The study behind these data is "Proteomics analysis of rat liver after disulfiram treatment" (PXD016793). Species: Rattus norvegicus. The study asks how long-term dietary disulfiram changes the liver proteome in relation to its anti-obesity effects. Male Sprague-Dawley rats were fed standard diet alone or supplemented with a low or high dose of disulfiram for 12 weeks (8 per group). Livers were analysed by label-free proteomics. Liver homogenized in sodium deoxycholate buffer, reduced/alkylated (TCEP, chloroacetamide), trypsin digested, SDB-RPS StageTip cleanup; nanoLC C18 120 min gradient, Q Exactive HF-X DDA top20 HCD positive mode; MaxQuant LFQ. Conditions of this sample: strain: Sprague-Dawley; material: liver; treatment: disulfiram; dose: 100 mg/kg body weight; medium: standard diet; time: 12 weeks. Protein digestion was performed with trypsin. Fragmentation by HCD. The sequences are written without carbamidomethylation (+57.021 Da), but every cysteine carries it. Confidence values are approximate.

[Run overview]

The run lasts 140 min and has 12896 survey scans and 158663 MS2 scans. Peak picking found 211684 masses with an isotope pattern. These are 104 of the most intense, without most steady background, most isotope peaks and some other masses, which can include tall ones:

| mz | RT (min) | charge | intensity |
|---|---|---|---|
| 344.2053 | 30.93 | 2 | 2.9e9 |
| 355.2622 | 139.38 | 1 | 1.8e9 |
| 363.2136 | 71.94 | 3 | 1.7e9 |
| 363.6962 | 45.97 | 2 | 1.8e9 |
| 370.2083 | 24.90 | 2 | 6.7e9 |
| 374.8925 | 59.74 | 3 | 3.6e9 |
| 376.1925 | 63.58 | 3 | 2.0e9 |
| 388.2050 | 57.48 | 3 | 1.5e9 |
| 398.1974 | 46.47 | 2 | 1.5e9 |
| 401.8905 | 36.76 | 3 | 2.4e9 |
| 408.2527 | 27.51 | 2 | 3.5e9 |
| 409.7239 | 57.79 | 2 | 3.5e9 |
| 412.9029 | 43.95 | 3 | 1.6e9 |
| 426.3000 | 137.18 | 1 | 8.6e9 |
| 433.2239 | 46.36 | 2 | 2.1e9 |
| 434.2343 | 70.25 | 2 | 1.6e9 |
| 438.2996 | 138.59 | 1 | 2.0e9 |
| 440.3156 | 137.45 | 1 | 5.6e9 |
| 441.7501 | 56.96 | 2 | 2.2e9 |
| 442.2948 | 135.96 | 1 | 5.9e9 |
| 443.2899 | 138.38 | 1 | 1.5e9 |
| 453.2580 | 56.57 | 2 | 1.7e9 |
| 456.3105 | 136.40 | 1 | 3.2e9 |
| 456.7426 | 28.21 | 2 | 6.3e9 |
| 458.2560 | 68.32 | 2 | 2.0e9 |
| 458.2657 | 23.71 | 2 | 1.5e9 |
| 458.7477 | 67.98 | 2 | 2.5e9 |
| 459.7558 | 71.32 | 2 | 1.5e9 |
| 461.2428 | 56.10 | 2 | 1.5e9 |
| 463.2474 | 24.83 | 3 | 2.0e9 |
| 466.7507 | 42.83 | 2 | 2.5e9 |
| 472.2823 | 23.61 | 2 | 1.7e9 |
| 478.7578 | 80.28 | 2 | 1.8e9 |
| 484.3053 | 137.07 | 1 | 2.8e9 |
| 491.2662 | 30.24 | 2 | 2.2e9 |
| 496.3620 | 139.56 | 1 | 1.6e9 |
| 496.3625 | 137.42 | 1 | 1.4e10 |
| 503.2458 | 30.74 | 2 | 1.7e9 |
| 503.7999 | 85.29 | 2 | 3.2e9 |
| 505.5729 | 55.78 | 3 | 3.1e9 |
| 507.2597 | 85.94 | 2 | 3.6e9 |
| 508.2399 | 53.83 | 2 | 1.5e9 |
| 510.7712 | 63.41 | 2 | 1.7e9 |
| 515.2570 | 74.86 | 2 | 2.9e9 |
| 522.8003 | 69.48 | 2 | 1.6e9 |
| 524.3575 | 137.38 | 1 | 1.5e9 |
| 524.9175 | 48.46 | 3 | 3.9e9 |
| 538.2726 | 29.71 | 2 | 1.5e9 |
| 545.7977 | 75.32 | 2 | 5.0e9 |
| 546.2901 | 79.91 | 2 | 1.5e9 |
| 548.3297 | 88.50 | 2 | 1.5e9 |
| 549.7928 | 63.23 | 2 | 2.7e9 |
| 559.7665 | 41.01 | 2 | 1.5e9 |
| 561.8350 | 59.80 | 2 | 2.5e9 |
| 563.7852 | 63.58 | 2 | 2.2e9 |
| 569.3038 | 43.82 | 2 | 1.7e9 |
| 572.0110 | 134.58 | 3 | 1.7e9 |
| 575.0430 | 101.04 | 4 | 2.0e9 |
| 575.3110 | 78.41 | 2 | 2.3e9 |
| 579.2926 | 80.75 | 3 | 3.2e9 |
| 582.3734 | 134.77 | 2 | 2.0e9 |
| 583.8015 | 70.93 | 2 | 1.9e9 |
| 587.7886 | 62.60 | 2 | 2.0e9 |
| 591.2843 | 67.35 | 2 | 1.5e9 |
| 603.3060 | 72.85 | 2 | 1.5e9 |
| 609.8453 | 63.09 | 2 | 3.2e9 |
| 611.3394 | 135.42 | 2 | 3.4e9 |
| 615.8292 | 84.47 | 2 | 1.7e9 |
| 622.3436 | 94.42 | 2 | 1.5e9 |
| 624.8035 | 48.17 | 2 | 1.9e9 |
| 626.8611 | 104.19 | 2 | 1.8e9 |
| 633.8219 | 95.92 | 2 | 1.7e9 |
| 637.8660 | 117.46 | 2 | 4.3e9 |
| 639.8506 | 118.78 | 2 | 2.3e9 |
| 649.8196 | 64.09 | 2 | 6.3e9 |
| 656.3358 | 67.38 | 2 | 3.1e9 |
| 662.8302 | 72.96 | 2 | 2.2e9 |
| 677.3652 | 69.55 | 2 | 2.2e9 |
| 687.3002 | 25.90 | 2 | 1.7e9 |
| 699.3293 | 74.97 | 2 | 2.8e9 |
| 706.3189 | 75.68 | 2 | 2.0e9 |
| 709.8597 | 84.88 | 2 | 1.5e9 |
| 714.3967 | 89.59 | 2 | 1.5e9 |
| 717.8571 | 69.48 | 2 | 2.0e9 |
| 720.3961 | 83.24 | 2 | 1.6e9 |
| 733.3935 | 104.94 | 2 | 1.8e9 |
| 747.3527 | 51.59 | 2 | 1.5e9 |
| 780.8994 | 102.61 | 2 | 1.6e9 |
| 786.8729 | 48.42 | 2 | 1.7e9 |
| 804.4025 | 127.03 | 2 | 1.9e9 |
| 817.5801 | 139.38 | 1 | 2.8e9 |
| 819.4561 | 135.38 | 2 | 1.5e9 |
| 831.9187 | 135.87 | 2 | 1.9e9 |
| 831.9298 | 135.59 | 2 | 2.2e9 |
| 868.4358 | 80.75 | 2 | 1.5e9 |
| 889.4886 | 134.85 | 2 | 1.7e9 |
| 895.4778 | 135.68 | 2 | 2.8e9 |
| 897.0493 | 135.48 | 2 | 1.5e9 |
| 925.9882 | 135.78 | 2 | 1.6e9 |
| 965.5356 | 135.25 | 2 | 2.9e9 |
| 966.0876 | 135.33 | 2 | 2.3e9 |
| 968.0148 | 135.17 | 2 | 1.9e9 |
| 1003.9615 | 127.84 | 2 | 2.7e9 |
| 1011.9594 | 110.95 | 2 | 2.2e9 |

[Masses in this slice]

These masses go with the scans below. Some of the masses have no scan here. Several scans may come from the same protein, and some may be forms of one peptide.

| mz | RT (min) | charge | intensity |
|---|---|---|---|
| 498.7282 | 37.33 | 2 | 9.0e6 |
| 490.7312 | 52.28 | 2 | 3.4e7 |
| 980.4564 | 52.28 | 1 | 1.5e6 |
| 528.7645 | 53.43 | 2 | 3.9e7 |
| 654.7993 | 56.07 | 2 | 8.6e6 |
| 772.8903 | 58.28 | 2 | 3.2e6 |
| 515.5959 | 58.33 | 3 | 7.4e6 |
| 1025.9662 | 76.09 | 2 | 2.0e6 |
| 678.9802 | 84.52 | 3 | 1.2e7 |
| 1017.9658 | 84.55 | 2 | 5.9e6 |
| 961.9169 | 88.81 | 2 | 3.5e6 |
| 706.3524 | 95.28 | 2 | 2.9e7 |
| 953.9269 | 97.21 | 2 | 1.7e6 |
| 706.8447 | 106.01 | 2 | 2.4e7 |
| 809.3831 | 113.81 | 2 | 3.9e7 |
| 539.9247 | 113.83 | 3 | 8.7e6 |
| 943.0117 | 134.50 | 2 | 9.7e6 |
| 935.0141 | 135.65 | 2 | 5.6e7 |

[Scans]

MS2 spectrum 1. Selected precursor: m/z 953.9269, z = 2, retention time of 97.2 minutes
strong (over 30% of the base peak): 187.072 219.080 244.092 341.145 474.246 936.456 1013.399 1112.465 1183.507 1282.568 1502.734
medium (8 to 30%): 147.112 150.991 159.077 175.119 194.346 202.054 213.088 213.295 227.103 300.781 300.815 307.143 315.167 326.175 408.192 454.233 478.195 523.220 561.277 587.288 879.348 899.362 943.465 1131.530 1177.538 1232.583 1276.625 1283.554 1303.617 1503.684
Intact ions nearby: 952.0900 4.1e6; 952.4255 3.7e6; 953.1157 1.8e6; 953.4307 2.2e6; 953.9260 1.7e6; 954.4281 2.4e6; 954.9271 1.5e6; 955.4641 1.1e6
Assigned peaks:
147.112: y1
307.143: y2
408.192: y3
523.220: y4
899.362: y8
1013.399: y10
1112.465: y11
1183.507: y12
1282.568: y13
Rank 1: GAFDAYVAVGGGSTMDTCK [probable]

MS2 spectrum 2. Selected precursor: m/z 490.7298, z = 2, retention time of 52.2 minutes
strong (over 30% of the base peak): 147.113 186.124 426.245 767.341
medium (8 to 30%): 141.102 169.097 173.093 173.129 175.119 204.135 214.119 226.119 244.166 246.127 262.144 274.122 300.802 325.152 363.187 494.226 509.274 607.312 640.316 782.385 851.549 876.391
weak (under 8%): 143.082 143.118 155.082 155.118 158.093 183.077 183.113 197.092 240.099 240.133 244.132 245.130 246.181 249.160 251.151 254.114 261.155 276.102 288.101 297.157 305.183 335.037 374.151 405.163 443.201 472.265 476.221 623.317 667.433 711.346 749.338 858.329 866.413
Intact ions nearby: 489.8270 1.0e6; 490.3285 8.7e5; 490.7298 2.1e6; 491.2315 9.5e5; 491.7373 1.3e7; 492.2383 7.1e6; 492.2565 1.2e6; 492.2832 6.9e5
Assigned peaks:
147.113: y1
262.144: y2
363.187: y3
494.226: y4
607.312: y5
767.341: y6
866.413: y7
214.119: b2
374.151: b3
244.132: y2-H2O
476.221: y4-H2O
749.338: y6-H2O
197.092: b2-NH3
186.124: a2
245.130: int LM
246.127: int CL-CO
274.122: int CL
405.163: int CLM
Rank 1: NVCLMTDK [confident]

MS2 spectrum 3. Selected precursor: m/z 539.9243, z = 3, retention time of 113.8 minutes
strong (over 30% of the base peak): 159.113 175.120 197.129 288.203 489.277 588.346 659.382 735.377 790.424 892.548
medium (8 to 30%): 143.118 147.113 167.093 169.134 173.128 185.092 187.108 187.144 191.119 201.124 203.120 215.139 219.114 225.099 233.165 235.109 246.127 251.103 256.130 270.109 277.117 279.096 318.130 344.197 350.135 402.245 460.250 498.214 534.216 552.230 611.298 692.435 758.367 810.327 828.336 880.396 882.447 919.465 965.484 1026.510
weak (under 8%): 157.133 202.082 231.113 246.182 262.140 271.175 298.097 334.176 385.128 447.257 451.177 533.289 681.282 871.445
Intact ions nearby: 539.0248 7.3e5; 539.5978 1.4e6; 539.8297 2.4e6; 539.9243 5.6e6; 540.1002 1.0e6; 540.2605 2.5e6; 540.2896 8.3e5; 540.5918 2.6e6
Assigned peaks:
175.120: y1
288.203: y2
402.245: y3
489.277: y4
588.346: y5
659.382: y6
790.424: y7
919.465: y8
318.130: b3
552.230: b5
828.336: b7
271.175: y2-NH3
185.092: b2-H2O
534.216: b5-H2O
681.282: b6-H2O
810.327: b7-H2O
350.135: int DYA
Rank 1: TTDYAFEMAVSNIR [confident]

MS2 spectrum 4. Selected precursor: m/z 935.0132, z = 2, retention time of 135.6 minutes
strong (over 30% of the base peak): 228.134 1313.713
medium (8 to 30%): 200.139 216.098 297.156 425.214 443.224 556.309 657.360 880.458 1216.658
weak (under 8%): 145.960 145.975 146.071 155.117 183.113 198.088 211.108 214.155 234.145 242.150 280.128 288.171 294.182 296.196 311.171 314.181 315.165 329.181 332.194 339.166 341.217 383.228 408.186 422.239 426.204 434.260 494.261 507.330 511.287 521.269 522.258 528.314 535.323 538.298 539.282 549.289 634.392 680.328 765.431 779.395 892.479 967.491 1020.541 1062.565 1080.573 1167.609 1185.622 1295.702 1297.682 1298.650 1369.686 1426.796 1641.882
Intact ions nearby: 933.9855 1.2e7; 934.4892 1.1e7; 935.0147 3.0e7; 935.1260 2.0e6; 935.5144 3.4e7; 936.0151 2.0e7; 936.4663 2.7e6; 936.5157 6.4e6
Assigned peaks:
234.145: y2
434.260: y4
549.289: y5
680.328: y6
779.395: y7
892.479: y8
1020.541: y9
1216.658: y11
1313.713: y12
657.360: y12^2
1426.796: y13
1641.882: y15
228.134: b2
315.165: b3
443.224: b4
556.309: b5
1295.702: y12-H2O
211.108: b2-NH3
297.156: b3-H2O
425.214: b4-H2O
538.298: b5-H2O
539.282: b5-NH3
200.139: a2
528.314: a5
198.088: int SQ-H2O
214.155: int QL-CO
216.098: int SQ
242.150: int QL
294.182: int PPV
311.171: int LSQ-H2O
329.181: int LSQ
341.217: int VQI
422.239: int PPVQ
535.323: int PPVQI
634.392: int PPVQIV
Rank 1: NLSQLPPVQIVMDSLSK [confident]

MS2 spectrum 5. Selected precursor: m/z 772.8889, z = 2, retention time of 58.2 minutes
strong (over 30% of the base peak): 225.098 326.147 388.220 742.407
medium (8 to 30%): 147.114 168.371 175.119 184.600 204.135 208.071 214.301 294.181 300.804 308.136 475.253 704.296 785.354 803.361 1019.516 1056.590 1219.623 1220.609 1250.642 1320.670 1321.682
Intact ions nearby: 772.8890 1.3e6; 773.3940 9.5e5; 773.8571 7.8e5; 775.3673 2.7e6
Assigned peaks:
147.114: y1
204.135: y2
388.220: y4
475.253: y5
742.407: y8
1219.623: y12
1320.670: y13
225.098: b2
326.147: b3
704.296: b6
803.361: b7
308.136: b3-H2O
785.354: b7-H2O
1321.682: y13 isotope
Rank 1: SHTYSQVPGLSPSGK [confident]

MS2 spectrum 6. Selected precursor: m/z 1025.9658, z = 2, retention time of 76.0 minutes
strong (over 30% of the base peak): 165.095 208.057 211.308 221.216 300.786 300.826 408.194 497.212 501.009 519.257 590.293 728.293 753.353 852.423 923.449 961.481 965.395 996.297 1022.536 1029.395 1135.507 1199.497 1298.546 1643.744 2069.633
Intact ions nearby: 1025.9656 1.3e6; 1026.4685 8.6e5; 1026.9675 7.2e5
Assigned peaks:
408.194: y3
1029.395: y10
1199.497: y12
1298.546: y13
519.257: b5
590.293: b6
753.353: b7
852.423: b8
923.449: b9
1022.536: b10
1643.744: b17
965.395: y10-CH4SO
1135.507: y12-CH4SO
Rank 1: KGAFDAYVAVGGGSTM(ox)DTCK [probable]

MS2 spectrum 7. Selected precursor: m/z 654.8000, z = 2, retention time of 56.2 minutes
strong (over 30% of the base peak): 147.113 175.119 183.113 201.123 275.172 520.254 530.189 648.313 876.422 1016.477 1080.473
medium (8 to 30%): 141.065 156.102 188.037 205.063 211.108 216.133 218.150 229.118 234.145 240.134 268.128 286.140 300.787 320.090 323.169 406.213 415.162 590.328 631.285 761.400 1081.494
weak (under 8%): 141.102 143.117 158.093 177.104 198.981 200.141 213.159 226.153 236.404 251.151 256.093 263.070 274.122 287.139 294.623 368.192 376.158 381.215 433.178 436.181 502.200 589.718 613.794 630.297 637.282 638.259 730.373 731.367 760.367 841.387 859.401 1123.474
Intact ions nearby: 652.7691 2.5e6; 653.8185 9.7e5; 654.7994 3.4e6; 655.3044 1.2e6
Assigned peaks:
147.113: y1
218.150: y2
275.172: y3
406.213: y4
520.254: y5
648.313: y6
761.400: y7
876.422: y8
1080.473: y10
229.118: b2
286.140: b3
433.178: b4
200.141: y2-H2O
631.285: y6-NH3
859.401: y8-NH3
1016.477: y10-CH4SO
211.108: b2-H2O
268.128: b3-H2O
415.162: b4-H2O
530.189: b5-H2O
201.123: a2
205.063: int GM(ox)
263.070: int M(ox)D
320.090: int GM(ox)D
Rank 1: EVGM(ox)DLQNMGAK [confident]

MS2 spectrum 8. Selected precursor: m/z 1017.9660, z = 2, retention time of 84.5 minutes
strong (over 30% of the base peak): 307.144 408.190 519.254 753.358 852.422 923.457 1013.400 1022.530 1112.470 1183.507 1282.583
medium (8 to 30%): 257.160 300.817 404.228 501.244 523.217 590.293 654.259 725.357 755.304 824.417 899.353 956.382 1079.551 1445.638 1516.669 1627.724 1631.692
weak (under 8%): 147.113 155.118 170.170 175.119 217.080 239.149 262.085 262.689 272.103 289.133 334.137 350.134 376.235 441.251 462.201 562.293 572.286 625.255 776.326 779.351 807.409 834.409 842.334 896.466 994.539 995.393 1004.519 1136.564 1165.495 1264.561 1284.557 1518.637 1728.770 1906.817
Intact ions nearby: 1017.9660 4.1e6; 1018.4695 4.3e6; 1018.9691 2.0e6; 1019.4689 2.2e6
Relative to scan 6, the neutral mass is about 16.00 Da lighter. Recurring here: that scan's b5, b6, b7, b8, b9, b10 and y3. Shifted by that mass: that scan's b17 to 1627.724, y10 to 1013.400, y12 to 1183.507.
Assigned peaks:
147.113: y1
307.144: y2
408.190: y3
523.217: y4
654.259: y5
755.304: y6
842.334: y7
899.353: y8
956.382: y9
1013.400: y10
1112.470: y11
1183.507: y12
1282.583: y13
1445.638: y14
1516.669: y15
1631.692: y16
1906.817: y19
257.160: b3
404.228: b4
519.254: b5
590.293: b6
753.358: b7
852.422: b8
923.457: b9
1022.530: b10
1079.551: b11
1136.564: b12
1627.724: b17
1728.770: b18
289.133: y2-H2O
995.393: y10-H2O
1165.495: y12-H2O
1264.561: y13-H2O
239.149: b3-H2O
501.244: b5-H2O
572.286: b6-H2O
834.409: b8-H2O
1004.519: b10-H2O
376.235: a4
562.293: a6
725.357: a7
994.539: a10
217.080: int DT
262.085: int TC
334.137: int AFD
350.134: int DAY
Rank 1: KGAFDAYVAVGGGSTMDTCK [confident]

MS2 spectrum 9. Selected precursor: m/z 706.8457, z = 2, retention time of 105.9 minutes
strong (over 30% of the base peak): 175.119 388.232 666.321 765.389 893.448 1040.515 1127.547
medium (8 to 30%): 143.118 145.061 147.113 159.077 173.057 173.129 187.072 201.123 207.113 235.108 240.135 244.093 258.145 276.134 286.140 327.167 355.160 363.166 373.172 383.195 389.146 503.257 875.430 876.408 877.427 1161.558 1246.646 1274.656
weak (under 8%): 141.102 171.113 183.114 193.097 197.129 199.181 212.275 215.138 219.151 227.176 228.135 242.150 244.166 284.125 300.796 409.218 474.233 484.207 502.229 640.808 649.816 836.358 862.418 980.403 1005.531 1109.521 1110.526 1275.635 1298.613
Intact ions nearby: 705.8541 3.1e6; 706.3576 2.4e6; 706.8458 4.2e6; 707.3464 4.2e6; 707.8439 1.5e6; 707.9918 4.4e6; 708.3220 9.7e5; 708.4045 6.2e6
Assigned peaks:
175.119: y1
388.232: y3
503.257: y4
666.321: y5
765.389: y6
383.195: y6^2
893.448: y7
1040.515: y8
1127.547: y9
173.057: b2
286.140: b3
373.172: b4
875.430: y7-H2O
1110.526: y9-NH3
355.160: b4-H2O
502.229: b5-H2O
145.061: a2
258.145: a3
143.118: int GI-CO
171.113: int GI
173.129: int IS-CO
183.114: int IS-H2O
201.123: int IS
207.113: int SF-CO
228.135: int QV
235.108: int SF
276.134: int FQ
363.166: int SFQ
Rank 1: N(deam)GISFQVYDNVR [confident]

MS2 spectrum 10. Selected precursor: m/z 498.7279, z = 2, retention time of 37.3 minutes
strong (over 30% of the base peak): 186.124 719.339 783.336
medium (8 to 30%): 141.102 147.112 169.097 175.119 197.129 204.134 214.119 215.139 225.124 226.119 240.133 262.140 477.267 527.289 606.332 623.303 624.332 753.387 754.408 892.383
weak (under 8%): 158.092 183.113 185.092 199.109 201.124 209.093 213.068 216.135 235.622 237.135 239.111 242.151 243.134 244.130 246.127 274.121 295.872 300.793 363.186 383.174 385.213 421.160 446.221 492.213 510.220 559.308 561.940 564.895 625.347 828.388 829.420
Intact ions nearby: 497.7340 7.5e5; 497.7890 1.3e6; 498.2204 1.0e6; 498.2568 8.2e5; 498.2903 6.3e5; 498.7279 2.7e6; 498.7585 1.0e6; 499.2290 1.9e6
Compared with scan 2, the neutral mass is about 16.00 Da heavier. Recurring here: scan 2's b2, y1, y2 and y3. Shifted by that mass: that scan's y4 to 510.220, y5 to 623.303, y6 to 783.336.
Assigned peaks:
147.112: y1
262.140: y2
363.186: y3
510.220: y4
623.303: y5
783.336: y6
214.119: b2
244.130: y2-H2O
446.221: y4-CH4SO
492.213: y4-H2O
559.308: y5-CH4SO
719.339: y6-CH4SO
186.124: a2
Rank 1: NVCLM(ox)TDK [confident]

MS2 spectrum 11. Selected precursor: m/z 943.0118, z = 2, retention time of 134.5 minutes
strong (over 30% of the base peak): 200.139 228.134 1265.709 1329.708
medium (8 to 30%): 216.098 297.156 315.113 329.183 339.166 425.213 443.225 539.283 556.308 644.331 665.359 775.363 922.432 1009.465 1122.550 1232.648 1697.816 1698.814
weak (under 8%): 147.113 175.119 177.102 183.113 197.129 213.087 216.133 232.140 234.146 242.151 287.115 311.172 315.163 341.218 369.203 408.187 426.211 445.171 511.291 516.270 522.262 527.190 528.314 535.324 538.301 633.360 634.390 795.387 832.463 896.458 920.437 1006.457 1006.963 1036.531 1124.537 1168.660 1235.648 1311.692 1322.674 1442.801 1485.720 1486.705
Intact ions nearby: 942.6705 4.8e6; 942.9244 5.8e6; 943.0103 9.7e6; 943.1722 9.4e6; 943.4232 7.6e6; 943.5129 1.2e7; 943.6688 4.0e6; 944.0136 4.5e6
Against scan 4, the neutral mass is about 16.00 Da heavier. The peaks in common include scan 4's b2, b3, b4, b5 and y2. Moved by the same mass, divided by the ion's charge: that scan's y7 to 795.387, y9 to 1036.531, y11 to 1232.648, y12 to 1329.708, y12^2 to 665.359.
Assigned peaks:
147.113: y1
234.146: y2
795.387: y7
1036.531: y9
1232.648: y11
1329.708: y12
665.359: y12^2
1442.801: y13
228.134: b2
315.163: b3
443.225: b4
556.308: b5
216.133: y2-H2O
1168.660: y11-CH4SO
1265.709: y12-CH4SO
1311.692: y12-H2O
633.360: y12-CH4SO^2
297.156: b3-H2O
425.213: b4-H2O
538.301: b5-H2O
539.283: b5-NH3
832.463: b8-NH3
200.139: a2
528.314: a5
197.129: int PV
216.098: int SQ
242.151: int QL
311.172: int LSQ-H2O
329.183: int LSQ
341.218: int VQI
535.324: int PPVQI
634.390: int PPVQIV
Rank 1: NLSQLPPVQIVM(ox)DSLSK [confident]

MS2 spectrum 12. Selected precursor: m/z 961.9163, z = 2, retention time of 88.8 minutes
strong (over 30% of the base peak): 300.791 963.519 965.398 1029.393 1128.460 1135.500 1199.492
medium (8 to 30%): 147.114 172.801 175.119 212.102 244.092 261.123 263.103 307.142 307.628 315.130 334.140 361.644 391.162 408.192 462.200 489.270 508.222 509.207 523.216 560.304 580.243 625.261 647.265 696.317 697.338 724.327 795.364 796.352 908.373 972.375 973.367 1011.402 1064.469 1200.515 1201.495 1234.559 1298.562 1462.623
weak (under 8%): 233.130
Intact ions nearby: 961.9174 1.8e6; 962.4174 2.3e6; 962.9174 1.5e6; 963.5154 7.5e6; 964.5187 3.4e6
Against scan 1, the neutral mass is about 15.98 Da heavier. Recurring here: scan 1's y1, y2, y3 and y4. Shifted by that mass: scan 1's y10 to 1029.393, y11 to 1128.460, y12 to 1199.492, y13 to 1298.562.
Assigned peaks:
147.114: y1
307.142: y2
408.192: y3
523.216: y4
972.375: y9
1029.393: y10
1128.460: y11
1199.492: y12
1298.562: y13
391.162: b4
462.200: b5
625.261: b6
724.327: b7
795.364: b8
908.373: y9-CH4SO
965.398: y10-CH4SO
1011.402: y10-H2O
1064.469: y11-CH4SO
1135.500: y12-CH4SO
263.103: int FD
334.140: int AFD
Rank 1: GAFDAYVAVGGGSTM(ox)DTCK [confident]

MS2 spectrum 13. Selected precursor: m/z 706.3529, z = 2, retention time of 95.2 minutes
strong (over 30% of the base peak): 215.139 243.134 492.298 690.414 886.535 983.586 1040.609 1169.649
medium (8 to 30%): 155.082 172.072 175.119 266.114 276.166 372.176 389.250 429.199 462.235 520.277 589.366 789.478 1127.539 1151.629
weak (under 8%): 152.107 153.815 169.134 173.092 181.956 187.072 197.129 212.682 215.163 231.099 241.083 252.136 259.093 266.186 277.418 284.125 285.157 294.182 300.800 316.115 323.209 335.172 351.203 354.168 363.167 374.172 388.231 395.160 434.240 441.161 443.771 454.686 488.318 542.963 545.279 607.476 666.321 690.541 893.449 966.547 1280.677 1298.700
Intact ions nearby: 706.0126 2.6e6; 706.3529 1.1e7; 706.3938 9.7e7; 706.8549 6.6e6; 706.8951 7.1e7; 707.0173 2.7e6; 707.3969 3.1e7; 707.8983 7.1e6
Compared with scan 9, the neutral mass is about 0.99 Da lighter. Recurring here: scan 9's y1, y3, y5, y7 and y9. Moved by the same mass: that scan's b2 to 172.072, b3 to 285.157.
Assigned peaks:
175.119: y1
388.231: y3
666.321: y5
893.449: y7
1127.539: y9
172.072: b2
285.157: b3
Rank 1: NGISFQVYDNVR [probable]
Another precursor seems to contribute: LEEGPPVTTVLTR/2 at m/z 706.39, with b2 243.134, y2 276.166, b3 372.176, y3 389.250, b4 429.199, y4 488.318, y5 589.366, y6 690.414, y7 789.478, y8 886.535, y9 983.586, y10 1040.609, y11 1169.649, y12 1298.700

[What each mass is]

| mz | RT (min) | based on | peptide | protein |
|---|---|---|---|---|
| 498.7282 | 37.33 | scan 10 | NVCLM(ox)TDK | Adhfe1 |
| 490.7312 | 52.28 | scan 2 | NVCLMTDK | Adhfe1 |
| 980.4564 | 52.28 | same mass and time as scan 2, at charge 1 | NVCLMTDK | Adhfe1 |
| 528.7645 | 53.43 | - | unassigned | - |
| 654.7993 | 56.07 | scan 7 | EVGM(ox)DLQNMGAK | Adhfe1 |
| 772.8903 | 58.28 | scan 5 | SHTYSQVPGLSPSGK | Adhfe1 |
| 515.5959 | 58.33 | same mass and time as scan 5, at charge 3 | SHTYSQVPGLSPSGK | Adhfe1 |
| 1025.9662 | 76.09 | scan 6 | KGAFDAYVAVGGGSTM(ox)DTCK | Adhfe1 |
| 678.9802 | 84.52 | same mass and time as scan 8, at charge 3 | KGAFDAYVAVGGGSTMDTCK | Adhfe1 |
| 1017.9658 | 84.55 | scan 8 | KGAFDAYVAVGGGSTMDTCK | Adhfe1 |
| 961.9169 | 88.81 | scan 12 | GAFDAYVAVGGGSTM(ox)DTCK | Adhfe1 |
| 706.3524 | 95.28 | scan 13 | NGISFQVYDNVR | Adhfe1 |
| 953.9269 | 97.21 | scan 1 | GAFDAYVAVGGGSTMDTCK | Adhfe1 |
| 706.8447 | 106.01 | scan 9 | N(deam)GISFQVYDNVR | Adhfe1 |
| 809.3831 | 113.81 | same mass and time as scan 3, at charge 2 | TTDYAFEMAVSNIR | Adhfe1 |
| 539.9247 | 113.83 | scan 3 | TTDYAFEMAVSNIR | Adhfe1 |
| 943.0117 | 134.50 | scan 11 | NLSQLPPVQIVM(ox)DSLSK | Adhfe1 |
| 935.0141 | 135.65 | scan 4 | NLSQLPPVQIVMDSLSK | Adhfe1 |

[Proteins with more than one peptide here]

- Scans 1, 2, 3, 4, 5, 6, 7, 8, 9, 10, 11, 12 and 13: 8 peptides of Hydroxyacid-oxoacid transhydrogenase, mitochondrial (Adhfe1, Q4QQW3). These scans cover residues 27-55, 63-111 and 128-147 of its 467 residues.